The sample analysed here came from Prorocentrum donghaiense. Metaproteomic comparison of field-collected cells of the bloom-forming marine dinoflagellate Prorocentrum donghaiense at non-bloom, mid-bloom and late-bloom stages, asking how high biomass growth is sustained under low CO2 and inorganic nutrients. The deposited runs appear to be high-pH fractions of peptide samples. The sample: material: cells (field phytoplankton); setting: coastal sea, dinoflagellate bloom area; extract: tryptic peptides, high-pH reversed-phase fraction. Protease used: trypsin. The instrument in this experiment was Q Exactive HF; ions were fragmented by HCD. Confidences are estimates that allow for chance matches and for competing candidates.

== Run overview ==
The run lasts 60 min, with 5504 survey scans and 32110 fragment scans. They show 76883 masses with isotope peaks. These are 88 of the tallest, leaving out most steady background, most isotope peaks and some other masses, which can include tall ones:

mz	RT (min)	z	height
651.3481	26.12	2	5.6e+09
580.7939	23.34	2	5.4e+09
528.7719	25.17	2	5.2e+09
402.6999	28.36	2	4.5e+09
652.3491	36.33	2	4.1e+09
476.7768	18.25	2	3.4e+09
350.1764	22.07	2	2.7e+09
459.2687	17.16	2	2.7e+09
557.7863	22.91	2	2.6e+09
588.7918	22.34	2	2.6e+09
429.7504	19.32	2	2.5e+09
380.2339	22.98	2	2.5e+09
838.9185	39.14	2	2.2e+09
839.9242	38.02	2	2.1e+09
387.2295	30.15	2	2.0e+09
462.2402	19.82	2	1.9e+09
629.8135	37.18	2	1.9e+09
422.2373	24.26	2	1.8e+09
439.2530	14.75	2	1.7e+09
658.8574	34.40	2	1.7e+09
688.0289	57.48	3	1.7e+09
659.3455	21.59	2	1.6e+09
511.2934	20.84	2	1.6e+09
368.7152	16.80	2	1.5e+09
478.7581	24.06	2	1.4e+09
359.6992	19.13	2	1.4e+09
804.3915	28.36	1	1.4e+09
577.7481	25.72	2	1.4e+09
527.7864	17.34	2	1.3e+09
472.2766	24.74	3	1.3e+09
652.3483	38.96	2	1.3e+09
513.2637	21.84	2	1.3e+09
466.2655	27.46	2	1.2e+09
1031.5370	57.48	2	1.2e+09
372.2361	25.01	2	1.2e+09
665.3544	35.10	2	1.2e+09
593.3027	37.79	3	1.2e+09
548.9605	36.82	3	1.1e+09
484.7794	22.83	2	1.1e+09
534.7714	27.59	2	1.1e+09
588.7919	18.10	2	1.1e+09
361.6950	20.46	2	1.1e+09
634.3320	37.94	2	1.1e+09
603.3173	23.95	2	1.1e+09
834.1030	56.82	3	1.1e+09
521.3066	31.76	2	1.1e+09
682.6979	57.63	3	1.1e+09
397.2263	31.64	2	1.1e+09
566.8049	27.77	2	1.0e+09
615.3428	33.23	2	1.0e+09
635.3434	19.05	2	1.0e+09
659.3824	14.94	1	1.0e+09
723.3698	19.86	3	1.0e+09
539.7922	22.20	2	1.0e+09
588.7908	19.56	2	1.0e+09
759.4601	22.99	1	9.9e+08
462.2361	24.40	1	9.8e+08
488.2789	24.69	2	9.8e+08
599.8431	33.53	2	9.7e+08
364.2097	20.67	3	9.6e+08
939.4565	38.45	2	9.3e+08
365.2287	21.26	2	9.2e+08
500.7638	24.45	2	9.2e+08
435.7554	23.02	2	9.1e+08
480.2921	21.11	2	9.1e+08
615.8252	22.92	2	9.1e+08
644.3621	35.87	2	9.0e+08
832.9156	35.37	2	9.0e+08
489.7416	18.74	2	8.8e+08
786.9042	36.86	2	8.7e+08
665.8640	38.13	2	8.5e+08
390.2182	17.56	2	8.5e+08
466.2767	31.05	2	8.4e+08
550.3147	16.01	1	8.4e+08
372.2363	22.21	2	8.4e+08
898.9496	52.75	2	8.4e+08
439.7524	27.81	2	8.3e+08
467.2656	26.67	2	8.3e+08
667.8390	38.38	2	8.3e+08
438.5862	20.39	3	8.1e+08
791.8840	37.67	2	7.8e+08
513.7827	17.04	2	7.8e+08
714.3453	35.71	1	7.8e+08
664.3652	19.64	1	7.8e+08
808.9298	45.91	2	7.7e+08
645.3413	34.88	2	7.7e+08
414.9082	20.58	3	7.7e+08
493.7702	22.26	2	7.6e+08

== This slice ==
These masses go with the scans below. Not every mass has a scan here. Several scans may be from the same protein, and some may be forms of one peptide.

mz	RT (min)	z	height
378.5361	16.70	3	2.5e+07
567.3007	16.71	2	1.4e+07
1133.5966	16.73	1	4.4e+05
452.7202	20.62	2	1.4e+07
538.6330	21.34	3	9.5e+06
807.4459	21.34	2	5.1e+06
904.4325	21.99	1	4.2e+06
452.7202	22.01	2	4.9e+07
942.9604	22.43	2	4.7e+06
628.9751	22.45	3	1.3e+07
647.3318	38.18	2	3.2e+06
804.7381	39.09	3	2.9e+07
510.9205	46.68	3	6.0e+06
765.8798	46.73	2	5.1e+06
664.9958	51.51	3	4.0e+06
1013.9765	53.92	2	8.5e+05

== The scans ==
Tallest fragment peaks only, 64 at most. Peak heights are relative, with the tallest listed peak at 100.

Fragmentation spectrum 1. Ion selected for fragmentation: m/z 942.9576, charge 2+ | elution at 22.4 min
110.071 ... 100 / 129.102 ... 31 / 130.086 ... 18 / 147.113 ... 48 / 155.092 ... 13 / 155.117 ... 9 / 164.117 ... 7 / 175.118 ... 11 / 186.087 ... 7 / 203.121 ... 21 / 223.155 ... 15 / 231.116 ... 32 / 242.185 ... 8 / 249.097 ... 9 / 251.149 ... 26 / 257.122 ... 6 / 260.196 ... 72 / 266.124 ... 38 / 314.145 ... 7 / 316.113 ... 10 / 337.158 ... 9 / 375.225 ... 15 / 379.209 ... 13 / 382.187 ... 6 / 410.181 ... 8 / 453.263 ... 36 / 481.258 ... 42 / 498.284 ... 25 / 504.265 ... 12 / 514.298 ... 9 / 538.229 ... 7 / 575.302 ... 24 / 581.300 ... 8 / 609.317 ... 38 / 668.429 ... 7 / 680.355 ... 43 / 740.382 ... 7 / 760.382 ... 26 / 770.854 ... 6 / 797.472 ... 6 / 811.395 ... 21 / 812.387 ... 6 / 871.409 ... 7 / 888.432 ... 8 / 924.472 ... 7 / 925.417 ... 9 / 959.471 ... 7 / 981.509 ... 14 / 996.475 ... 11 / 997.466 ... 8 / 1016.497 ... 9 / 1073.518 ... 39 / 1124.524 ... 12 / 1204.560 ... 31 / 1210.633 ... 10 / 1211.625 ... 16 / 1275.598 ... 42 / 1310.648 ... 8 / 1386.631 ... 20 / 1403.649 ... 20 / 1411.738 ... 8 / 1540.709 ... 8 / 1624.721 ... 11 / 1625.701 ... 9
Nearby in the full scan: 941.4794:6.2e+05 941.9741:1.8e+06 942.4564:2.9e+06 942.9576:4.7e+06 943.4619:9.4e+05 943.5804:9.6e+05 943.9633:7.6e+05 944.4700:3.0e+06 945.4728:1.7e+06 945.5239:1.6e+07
Suggested sequence: VMLHQAMGGAQGQAEDIK via the M+1 peak
Match confidence: 99%
Close rivals: -
Source protein: ATP-dependent Clp protease proteolytic subunit (PCOR1329_LOCUS76733, A0ABN9XLG2, Prorocentrum cordatum)
Ion assignments: imm. H = 110.071, y1-H2O = 129.102, y1-NH3 = 130.086, y1 = 147.113, internal QG = 186.087, a2 = 203.121, internal LH-CO = 223.155, b2 = 231.116, y2-H2O = 242.185, internal LH = 251.149, internal GAQ = 257.122, y2 = 260.196, internal HQ = 266.124, internal QGQ = 314.145, internal AED = 316.113, y3 = 375.225, internal LHQ = 379.209, internal MLH = 382.187, a4 = 453.263, b4 = 481.258, y4 = 504.265, y5 = 575.302, b5 = 609.317, b6 = 680.355, y7 = 760.382, y15++ = 770.854, b7 = 811.395, y8-NH3 = 871.409, y8 = 888.432, y9 = 959.471, b10 = 996.475, y10 = 1016.497, y11 = 1073.518, b11 = 1124.524, y12 = 1204.560, y13 = 1275.598, y14-NH3 = 1386.631, y14 = 1403.649, y15 = 1540.709, b16 = 1624.721

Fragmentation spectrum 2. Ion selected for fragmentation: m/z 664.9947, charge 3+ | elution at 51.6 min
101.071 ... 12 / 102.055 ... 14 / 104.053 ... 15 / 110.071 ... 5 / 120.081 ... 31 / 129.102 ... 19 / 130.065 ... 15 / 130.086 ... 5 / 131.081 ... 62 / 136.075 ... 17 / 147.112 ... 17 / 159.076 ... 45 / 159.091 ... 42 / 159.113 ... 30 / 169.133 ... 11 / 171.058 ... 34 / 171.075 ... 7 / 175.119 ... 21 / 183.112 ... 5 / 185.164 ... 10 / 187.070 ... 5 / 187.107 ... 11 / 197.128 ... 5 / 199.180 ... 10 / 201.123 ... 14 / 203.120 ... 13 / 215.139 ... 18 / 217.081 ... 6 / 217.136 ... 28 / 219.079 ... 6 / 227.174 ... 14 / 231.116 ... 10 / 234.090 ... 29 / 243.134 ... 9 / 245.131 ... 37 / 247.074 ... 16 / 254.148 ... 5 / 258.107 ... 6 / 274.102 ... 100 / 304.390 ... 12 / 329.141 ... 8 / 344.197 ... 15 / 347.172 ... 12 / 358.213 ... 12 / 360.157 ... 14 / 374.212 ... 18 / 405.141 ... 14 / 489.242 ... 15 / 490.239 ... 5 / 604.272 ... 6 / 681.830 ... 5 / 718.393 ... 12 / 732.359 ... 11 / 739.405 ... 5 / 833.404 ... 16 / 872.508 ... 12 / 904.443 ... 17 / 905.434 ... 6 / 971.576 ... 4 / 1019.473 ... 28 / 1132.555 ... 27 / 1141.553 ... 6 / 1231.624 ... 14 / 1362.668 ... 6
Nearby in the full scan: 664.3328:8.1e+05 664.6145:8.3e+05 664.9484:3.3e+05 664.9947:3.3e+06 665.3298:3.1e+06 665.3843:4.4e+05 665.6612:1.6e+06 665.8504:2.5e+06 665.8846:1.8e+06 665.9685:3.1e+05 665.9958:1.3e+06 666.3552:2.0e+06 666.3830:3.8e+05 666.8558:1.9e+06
Suggested sequence: SADMILMVLDATKDDAQR
Match confidence: 99%
Close rivals: -
Source protein: OBG-type G domain-containing protein (PCOR1329_LOCUS27731, A0ABN9S9G1, Prorocentrum cordatum)
Ion assignments: imm. Q = 101.071, imm. M = 104.053, a2 = 131.081, b2 = 159.076, y1 = 175.119, b3 = 274.102, internal LMV = 344.197, internal MIL = 358.213, internal DMI = 360.157, y3 = 374.212, b4 = 405.141, y4 = 489.242, y5 = 604.272, y12++ = 681.830, y6 = 732.359, y7 = 833.404, y8 = 904.443, y9 = 1019.473, y10 = 1132.555, y11 = 1231.624, y12 = 1362.668

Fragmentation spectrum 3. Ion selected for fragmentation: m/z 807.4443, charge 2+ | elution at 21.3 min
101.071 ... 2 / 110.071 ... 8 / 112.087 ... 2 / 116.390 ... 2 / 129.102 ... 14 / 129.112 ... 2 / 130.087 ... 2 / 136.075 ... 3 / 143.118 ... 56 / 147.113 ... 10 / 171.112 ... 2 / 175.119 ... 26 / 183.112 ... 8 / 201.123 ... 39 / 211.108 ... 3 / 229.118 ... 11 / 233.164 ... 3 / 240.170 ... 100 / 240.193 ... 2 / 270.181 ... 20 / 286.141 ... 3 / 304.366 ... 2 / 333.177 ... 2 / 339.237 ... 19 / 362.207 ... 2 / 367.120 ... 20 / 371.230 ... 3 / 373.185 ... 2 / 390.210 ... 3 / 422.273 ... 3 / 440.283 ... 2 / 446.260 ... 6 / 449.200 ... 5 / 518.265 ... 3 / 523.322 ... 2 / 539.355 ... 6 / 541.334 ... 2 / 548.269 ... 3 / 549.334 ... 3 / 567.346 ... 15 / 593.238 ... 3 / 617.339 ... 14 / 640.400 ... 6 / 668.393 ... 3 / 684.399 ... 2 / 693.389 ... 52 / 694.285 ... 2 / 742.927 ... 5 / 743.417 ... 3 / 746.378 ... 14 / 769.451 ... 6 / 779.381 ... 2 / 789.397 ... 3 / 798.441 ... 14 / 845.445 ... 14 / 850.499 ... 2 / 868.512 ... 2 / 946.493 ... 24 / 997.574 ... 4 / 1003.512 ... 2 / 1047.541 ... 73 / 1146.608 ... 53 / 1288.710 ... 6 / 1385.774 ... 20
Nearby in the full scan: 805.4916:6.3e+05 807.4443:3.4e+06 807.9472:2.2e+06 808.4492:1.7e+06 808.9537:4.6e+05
Suggested sequence: EVPK[Methyl]VTTVEVQSQR
Match confidence: 90%
Close rivals: -
Source protein: Uncharacterized protein (PCOR1329_LOCUS26960, A0ABN9S6E0, Prorocentrum cordatum)
Ion assignments: imm. Q = 101.071, imm. R-NH3 = 112.087, imm. R = 129.112, y1 = 175.119, a2 = 201.123, b2-H2O = 211.108, b2 = 229.118, internal PK[Methyl] = 240.170, internal VPK[Methyl] = 339.237, y3-NH3 = 373.185, y3 = 390.210, internal PK[Methyl]VT = 440.283, y4 = 518.265, a5 = 539.355, internal PK[Methyl]VTT = 541.334, b5-H2O = 549.334, b5 = 567.346, y5 = 617.339, a6 = 640.400, b6 = 668.393, y12++ = 693.389, y13++ = 742.927, y6 = 746.378, b7 = 769.451, prec-H2O++ = 798.441, y7 = 845.445, b8-H2O = 850.499, b8 = 868.512, y8 = 946.493, y9 = 1047.541, y10 = 1146.608, y11 = 1288.710, y12 = 1385.774

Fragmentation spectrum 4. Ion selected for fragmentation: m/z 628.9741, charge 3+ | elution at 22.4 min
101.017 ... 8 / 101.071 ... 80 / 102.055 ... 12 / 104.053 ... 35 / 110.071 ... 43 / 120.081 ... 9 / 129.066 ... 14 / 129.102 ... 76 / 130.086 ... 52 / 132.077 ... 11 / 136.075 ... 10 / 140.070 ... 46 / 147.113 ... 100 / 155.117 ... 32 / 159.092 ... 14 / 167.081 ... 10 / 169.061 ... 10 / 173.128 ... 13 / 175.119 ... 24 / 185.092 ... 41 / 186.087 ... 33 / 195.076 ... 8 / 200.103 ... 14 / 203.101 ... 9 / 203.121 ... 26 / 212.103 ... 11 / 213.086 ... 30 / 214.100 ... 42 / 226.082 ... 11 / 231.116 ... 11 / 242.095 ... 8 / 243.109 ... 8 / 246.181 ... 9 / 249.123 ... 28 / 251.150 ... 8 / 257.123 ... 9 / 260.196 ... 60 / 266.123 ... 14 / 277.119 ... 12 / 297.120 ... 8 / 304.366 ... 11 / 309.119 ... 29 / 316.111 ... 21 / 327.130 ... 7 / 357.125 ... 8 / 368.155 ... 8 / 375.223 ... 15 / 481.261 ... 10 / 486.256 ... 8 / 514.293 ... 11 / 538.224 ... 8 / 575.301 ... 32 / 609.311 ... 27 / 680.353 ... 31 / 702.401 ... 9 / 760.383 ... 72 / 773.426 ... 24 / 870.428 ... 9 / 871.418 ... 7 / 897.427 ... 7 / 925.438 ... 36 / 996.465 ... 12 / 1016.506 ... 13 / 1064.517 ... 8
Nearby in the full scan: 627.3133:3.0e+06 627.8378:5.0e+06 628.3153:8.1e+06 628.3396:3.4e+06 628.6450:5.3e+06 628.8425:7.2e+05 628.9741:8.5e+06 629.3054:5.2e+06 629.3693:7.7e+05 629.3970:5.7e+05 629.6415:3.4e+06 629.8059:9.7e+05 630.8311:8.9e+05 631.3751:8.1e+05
Suggested sequence: VMLHQAMGGAQGQAEDIK via the M+1 peak
Match confidence: 99%
Close rivals: -
Source protein: ATP-dependent Clp protease proteolytic subunit (PCOR1329_LOCUS76733, A0ABN9XLG2, Prorocentrum cordatum)
Ion assignments: imm. Q = 101.071, imm. E = 102.055, imm. M = 104.053, imm. H = 110.071, internal GA = 129.066, y1-H2O = 129.102, y1-NH3 = 130.086, y1 = 147.113, internal QG = 186.087, internal QA = 200.103, a2 = 203.121, b2 = 231.116, internal LH = 251.150, internal GAQ = 257.123, y2 = 260.196, internal HQ = 266.123, internal AED = 316.111, y3 = 375.223, b4 = 481.261, y4-H2O = 486.256, y5 = 575.301, b5 = 609.311, b6 = 680.353, y7 = 760.383, y8-H2O = 870.428, y8-NH3 = 871.418, b9 = 925.438, b10 = 996.465, y10 = 1016.506

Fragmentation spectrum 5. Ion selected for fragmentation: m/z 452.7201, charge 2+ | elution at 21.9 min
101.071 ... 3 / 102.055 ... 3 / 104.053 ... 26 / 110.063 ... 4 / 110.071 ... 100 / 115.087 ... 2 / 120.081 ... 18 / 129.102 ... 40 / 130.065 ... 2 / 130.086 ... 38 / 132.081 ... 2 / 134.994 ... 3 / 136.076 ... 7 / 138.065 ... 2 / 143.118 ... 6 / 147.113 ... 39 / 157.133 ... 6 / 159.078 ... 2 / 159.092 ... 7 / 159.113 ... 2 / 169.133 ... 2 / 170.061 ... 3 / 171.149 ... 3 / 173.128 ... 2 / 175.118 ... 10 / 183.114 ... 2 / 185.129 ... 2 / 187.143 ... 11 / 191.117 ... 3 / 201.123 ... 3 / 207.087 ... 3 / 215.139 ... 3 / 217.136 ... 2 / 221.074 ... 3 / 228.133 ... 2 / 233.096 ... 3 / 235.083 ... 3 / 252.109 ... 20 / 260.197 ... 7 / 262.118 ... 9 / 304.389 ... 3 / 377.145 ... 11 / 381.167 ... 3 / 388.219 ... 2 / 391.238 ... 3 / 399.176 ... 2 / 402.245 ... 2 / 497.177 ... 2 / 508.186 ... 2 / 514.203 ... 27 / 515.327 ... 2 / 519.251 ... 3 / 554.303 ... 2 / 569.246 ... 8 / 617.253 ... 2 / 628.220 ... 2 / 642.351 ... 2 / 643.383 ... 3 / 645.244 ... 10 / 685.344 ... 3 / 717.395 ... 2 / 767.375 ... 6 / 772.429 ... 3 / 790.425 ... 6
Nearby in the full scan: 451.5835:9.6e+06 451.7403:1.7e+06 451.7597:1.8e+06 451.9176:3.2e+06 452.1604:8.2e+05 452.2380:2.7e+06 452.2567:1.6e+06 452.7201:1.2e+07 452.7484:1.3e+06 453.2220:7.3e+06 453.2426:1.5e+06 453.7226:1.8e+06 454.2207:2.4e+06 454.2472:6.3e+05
Suggested sequence: HNFN[Deamidated]MLK
Match confidence: 99%
Close rivals: -
Source protein: Uncharacterized protein (PCOR1329_LOCUS18429, A0ABN9RAF6, Prorocentrum cordatum)
Ion assignments: imm. M = 104.053, imm. H = 110.071, imm. F = 120.081, y1-H2O = 129.102, y1-NH3 = 130.086, y1 = 147.113, b2-NH3 = 235.083, b2 = 252.109, y2 = 260.197, internal NF = 262.118, internal NFN[Deamidated] = 377.145, b3-H2O = 381.167, y3 = 391.238, b3 = 399.176, b4-NH3 = 497.177, internal NFN[Deamidated]M = 508.186, b4 = 514.203, a5 = 617.253, b5-NH3 = 628.220, b5 = 645.244, y6 = 767.375

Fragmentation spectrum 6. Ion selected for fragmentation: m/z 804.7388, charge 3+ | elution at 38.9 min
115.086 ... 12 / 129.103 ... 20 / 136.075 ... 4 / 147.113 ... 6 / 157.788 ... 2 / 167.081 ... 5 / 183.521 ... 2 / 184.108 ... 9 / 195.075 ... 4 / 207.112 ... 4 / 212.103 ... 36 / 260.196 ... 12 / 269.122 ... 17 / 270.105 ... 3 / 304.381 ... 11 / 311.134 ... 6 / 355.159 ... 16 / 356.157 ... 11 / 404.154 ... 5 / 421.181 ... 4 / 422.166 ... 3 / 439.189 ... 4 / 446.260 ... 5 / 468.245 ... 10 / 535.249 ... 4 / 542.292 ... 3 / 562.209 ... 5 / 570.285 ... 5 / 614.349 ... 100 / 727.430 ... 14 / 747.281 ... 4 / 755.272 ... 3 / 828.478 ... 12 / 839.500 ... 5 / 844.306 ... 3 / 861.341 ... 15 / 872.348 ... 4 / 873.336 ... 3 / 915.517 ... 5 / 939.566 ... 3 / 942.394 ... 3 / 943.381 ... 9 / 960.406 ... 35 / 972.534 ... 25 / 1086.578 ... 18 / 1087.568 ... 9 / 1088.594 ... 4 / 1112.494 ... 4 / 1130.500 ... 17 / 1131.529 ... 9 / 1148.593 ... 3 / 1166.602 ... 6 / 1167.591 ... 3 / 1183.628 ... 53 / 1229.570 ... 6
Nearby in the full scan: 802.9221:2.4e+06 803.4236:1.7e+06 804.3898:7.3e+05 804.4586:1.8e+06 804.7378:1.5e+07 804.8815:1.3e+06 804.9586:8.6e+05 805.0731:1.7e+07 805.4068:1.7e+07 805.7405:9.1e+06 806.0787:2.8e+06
Suggested sequence: APGDYENGGVLGVPNGSTLPAGELK
Match confidence: 99%
Close rivals: -
Source protein: Uncharacterized protein (PCOR1329_LOCUS67245, A0ABN9WGW7, Prorocentrum cordatum)
Ion assignments: y1-H2O = 129.103, imm. Y = 136.075, y1 = 147.113, internal PN-CO = 184.108, internal PN = 212.103, y2 = 260.196, internal PNG = 269.122, internal PAGE = 355.159, internal PNGS = 356.157, y4 = 446.260, internal PAGEL = 468.245, internal PGDYE = 562.209, internal PNGSTL = 570.285, y6 = 614.349, y7 = 727.430, b7 = 747.281, y8 = 828.478, b9-NH3 = 844.306, b9 = 861.341, y9 = 915.517, b10-H2O = 942.394, b10-NH3 = 943.381, b10 = 960.406, y10 = 972.534, y11 = 1086.578, b12-H2O = 1112.494, b12 = 1130.500, y12-NH3 = 1166.602, y12 = 1183.628, b13 = 1229.570

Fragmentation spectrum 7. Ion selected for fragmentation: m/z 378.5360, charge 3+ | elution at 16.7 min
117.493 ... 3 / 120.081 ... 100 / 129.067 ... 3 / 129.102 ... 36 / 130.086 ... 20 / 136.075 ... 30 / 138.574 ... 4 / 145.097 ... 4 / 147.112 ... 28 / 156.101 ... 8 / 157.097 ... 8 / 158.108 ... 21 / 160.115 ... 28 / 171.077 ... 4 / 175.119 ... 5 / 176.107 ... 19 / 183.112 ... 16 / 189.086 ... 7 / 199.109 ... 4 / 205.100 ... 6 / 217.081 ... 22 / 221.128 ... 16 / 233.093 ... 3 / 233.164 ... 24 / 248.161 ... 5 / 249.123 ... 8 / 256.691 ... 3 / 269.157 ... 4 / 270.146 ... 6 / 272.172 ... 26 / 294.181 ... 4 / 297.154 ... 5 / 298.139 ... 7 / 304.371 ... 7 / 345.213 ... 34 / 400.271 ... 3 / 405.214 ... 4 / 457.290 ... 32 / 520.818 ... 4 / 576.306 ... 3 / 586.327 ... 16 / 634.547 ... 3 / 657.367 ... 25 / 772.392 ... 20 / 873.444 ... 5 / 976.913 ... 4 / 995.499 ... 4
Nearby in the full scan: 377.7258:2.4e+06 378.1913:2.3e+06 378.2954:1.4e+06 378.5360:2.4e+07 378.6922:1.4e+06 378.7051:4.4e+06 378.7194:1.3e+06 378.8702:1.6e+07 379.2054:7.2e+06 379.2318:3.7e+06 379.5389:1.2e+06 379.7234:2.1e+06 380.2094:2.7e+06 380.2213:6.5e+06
Suggested sequence: IFTDAEGKPR
Match confidence: 99%
Close rivals: -
Source protein: CSD domain-containing protein (PCOR1329_LOCUS890, A0ABN9PD03, Prorocentrum cordatum)
Ion assignments: imm. F = 120.081, y1 = 175.119, a2 = 233.164, y2 = 272.172, y3 = 400.271, y4 = 457.290, y5 = 586.327, y6 = 657.367, y7 = 772.392, y8 = 873.444

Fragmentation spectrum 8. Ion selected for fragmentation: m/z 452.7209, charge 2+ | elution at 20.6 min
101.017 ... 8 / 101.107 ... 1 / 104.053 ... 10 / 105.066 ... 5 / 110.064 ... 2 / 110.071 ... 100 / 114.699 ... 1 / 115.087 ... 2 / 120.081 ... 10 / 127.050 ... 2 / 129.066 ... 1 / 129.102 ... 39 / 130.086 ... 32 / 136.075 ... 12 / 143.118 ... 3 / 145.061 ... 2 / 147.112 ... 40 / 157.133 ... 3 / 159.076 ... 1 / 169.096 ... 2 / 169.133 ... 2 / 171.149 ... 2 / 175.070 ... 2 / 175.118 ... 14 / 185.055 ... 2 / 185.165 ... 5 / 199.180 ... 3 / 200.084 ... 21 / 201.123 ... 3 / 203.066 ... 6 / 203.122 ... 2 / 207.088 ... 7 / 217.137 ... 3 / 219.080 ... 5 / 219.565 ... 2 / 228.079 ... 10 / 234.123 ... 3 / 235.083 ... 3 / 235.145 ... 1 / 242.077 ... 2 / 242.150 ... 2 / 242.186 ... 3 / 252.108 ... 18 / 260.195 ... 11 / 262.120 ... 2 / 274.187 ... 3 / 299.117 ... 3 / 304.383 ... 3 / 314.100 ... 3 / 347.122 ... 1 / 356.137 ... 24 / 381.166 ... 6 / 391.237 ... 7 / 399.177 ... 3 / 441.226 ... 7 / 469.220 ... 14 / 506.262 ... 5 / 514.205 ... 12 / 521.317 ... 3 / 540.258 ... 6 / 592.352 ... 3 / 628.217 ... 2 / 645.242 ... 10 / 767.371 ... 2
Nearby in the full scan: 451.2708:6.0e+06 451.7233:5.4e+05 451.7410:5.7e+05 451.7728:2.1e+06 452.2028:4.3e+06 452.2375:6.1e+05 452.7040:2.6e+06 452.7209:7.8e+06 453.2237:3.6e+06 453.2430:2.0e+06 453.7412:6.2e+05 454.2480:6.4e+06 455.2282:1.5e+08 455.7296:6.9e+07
Same precursor as scan 5. Recurring here: scan 5's b2, b3, b4, b5, y1, y2, y3 and y6.
Suggested sequence: HNFN[Deamidated]MLK
Match confidence: 99%
Close rivals: -
Source protein: Uncharacterized protein (PCOR1329_LOCUS18429, A0ABN9RAF6, Prorocentrum cordatum)
Ion assignments: imm. K = 101.107, imm. M = 104.053, imm. H = 110.071, imm. F = 120.081, y1-H2O = 129.102, y1-NH3 = 130.086, y1 = 147.112, internal NF-CO = 234.123, b2-NH3 = 235.083, y2-H2O = 242.186, b2 = 252.108, y2 = 260.195, internal NF = 262.120, b3-H2O = 381.166, y3 = 391.237, b3 = 399.177, y4 = 506.262, b4 = 514.205, b5-NH3 = 628.217, b5 = 645.242, y6 = 767.371

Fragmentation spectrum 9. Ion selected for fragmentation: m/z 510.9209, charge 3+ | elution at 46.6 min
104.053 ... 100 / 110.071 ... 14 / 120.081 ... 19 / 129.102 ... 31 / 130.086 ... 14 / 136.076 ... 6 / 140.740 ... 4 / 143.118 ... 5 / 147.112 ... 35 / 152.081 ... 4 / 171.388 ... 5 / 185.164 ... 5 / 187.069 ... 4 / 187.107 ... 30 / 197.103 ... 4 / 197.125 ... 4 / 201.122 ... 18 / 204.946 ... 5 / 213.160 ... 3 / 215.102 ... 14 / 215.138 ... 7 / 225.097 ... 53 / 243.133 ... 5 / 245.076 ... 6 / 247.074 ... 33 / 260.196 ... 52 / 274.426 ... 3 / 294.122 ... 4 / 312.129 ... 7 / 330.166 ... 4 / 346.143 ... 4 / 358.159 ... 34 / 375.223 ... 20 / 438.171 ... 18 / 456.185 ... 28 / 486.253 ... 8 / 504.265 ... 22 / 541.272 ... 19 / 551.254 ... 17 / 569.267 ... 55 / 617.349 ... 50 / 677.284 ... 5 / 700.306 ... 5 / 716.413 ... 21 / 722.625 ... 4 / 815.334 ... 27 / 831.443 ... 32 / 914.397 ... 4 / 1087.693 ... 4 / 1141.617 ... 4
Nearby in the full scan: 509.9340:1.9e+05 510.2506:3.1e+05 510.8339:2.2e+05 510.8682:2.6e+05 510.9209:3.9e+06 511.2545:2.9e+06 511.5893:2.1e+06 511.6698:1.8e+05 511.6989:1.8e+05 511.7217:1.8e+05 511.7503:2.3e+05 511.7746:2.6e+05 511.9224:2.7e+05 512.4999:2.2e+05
Suggested sequence: SHSSGIMDVLEDLK
Match confidence: 99%
Close rivals: -
Source protein: Uncharacterized protein (PCOR1329_LOCUS18429, A0ABN9RAF6, Prorocentrum cordatum)
Ion assignments: imm. M = 104.053, imm. H = 110.071, y1-H2O = 129.102, y1-NH3 = 130.086, y1 = 147.112, internal VL-CO = 185.164, internal DV-CO = 187.107, a2 = 197.103, internal VL = 213.160, internal DV = 215.102, internal LE-CO = 215.138, b2 = 225.097, internal LE = 243.133, internal ED = 245.076, internal MD = 247.074, y2 = 260.196, b3-H2O = 294.122, b3 = 312.129, internal MDV = 346.143, internal LED = 358.159, y3 = 375.223, b5-H2O = 438.171, b5 = 456.185, y4-H2O = 486.253, y4 = 504.265, a6 = 541.272, b6-H2O = 551.254, b6 = 569.267, y5 = 617.349, b7 = 700.306, y6 = 716.413, b8 = 815.334, y7 = 831.443, b9 = 914.397

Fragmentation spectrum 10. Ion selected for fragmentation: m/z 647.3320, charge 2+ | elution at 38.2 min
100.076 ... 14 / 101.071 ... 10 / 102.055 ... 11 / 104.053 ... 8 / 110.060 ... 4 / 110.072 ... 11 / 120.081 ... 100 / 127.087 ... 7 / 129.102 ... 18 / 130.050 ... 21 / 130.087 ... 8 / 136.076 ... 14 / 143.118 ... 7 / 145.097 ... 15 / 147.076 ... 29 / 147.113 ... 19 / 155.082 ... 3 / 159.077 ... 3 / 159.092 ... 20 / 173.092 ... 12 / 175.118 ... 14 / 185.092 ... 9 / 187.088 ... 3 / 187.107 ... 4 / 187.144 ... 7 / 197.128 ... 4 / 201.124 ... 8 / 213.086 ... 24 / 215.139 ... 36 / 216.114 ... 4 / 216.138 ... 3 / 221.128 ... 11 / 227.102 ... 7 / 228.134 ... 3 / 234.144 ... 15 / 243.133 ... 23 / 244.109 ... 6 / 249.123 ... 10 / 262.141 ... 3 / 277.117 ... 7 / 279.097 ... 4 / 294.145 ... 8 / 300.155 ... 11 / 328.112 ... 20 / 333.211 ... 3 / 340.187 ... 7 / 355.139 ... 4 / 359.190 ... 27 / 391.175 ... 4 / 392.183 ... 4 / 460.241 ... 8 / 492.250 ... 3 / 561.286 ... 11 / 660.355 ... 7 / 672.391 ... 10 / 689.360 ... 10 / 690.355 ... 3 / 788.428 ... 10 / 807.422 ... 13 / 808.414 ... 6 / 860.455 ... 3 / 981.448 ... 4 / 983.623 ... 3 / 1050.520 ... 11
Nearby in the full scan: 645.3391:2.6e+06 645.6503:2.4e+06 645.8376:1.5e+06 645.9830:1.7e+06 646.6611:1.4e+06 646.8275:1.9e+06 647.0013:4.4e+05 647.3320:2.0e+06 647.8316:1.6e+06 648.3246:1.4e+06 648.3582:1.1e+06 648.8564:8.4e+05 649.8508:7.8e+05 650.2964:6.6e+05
Suggested sequence: IEGWFVTTPDK via the M+1 peak
Match confidence: 99%
Close rivals: -
Source protein: CSD domain-containing protein (PCOR1329_LOCUS890, A0ABN9PD03, Prorocentrum cordatum)
Ion assignments: imm. E = 102.055, imm. F = 120.081, y1-H2O = 129.102, y1-NH3 = 130.087, y1 = 147.113, imm. W = 159.092, internal PD-CO = 185.092, internal VT = 201.124, internal PD = 213.086, a2 = 215.139, internal GW-CO = 216.114, b2 = 243.133, internal GW = 244.109, y2 = 262.141, b3 = 300.155, y3 = 359.190, internal GWF = 391.175, y4 = 460.241, y5 = 561.286, y6 = 660.355, y7 = 807.422, y9 = 1050.520

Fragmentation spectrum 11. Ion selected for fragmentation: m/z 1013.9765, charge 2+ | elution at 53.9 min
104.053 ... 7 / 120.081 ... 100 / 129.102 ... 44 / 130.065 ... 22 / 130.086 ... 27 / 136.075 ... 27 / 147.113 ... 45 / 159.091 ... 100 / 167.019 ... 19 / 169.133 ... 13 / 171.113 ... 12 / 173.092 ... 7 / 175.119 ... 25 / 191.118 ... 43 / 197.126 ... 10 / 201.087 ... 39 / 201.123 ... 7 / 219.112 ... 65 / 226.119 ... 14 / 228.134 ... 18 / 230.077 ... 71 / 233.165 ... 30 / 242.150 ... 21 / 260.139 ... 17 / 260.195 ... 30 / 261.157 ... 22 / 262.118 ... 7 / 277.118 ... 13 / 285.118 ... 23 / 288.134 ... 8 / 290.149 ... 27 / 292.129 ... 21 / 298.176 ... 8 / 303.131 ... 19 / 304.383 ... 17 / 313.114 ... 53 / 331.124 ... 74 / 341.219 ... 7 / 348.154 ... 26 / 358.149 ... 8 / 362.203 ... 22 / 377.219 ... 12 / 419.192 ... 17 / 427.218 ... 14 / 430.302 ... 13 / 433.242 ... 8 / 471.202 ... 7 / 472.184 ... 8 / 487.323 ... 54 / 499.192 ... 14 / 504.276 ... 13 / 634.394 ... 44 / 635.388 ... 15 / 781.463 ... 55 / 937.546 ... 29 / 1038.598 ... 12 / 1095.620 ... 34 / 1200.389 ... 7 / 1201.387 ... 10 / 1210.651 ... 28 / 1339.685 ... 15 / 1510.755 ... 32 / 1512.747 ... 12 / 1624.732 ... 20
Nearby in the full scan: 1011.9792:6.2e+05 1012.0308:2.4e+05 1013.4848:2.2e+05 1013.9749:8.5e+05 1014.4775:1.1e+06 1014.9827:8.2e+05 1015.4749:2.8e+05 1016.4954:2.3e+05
Suggested sequence: DNTWGNEDGTGVFFGGLLK
Match confidence: 99%
Close rivals: -
Source protein: CSD domain-containing protein (PCOR1329_LOCUS890, A0ABN9PD03, Prorocentrum cordatum)
Ion assignments: imm. F = 120.081, y1-H2O = 129.102, y1-NH3 = 130.086, y1 = 147.113, imm. W = 159.091, internal GL = 171.113, internal GGL = 228.134, b2 = 230.077, internal TW-CO = 260.139, y2 = 260.195, internal FGG = 262.118, internal TW = 288.134, a3 = 303.131, b3-H2O = 313.114, b3 = 331.124, internal GGLL = 341.219, internal WGN = 358.149, y4 = 430.302, y5 = 487.323, b4-H2O = 499.192, y6 = 634.394, y7 = 781.463, y9 = 937.546, y10 = 1038.598, y11 = 1095.620, y12 = 1210.651, y13 = 1339.685, y15 = 1510.755

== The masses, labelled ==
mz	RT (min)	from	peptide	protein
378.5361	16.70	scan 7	IFTDAEGKPR	CSD domain-containing protein (A0ABN9PD03)
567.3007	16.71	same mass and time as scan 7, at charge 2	IFTDAEGKPR	CSD domain-containing protein (A0ABN9PD03)
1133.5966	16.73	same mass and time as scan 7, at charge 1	IFTDAEGKPR	CSD domain-containing protein (A0ABN9PD03)
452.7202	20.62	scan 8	HNFN[Deamidated]MLK	Uncharacterized protein (A0ABN9RAF6)
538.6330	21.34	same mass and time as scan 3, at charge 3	EVPK[Methyl]VTTVEVQSQR	Uncharacterized protein (A0ABN9S6E0)
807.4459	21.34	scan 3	EVPK[Methyl]VTTVEVQSQR	Uncharacterized protein (A0ABN9S6E0)
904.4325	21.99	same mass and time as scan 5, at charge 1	HNFN[Deamidated]MLK	Uncharacterized protein (A0ABN9RAF6)
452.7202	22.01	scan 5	HNFN[Deamidated]MLK	Uncharacterized protein (A0ABN9RAF6)
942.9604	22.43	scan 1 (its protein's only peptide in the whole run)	VMLHQAMGGAQGQAEDIK via the M+1 peak	ATP-dependent Clp protease proteolytic subunit (A0ABN9XLG2) (rests on one peptide)
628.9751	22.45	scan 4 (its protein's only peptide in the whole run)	VMLHQAMGGAQGQAEDIK via the M+1 peak	ATP-dependent Clp protease proteolytic subunit (A0ABN9XLG2) (rests on one peptide)
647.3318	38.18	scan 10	IEGWFVTTPDK via the M+1 peak	CSD domain-containing protein (A0ABN9PD03)
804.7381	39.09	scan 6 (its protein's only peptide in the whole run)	APGDYENGGVLGVPNGSTLPAGELK	Uncharacterized protein (A0ABN9WGW7) (rests on one peptide)
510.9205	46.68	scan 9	SHSSGIMDVLEDLK	Uncharacterized protein (A0ABN9RAF6)
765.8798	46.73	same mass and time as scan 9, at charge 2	SHSSGIMDVLEDLK	Uncharacterized protein (A0ABN9RAF6)
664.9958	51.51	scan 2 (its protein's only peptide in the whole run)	SADMILMVLDATKDDAQR	OBG-type G domain-containing protein (A0ABN9S9G1) (rests on one peptide)
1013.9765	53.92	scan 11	DNTWGNEDGTGVFFGGLLK	CSD domain-containing protein (A0ABN9PD03)

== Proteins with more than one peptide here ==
- Scans 5, 8 and 9: 2 peptides of Uncharacterized protein (PCOR1329_LOCUS18429, A0ABN9RAF6, Prorocentrum cordatum). These scans cover residues 60-73 and 92-98 of its 128 residues.
- Scans 7, 10 and 11: 3 peptides of CSD domain-containing protein (PCOR1329_LOCUS890, A0ABN9PD03, Prorocentrum cordatum). These scans cover residues 70-80, 364-382 and 404-413 of its 417 residues.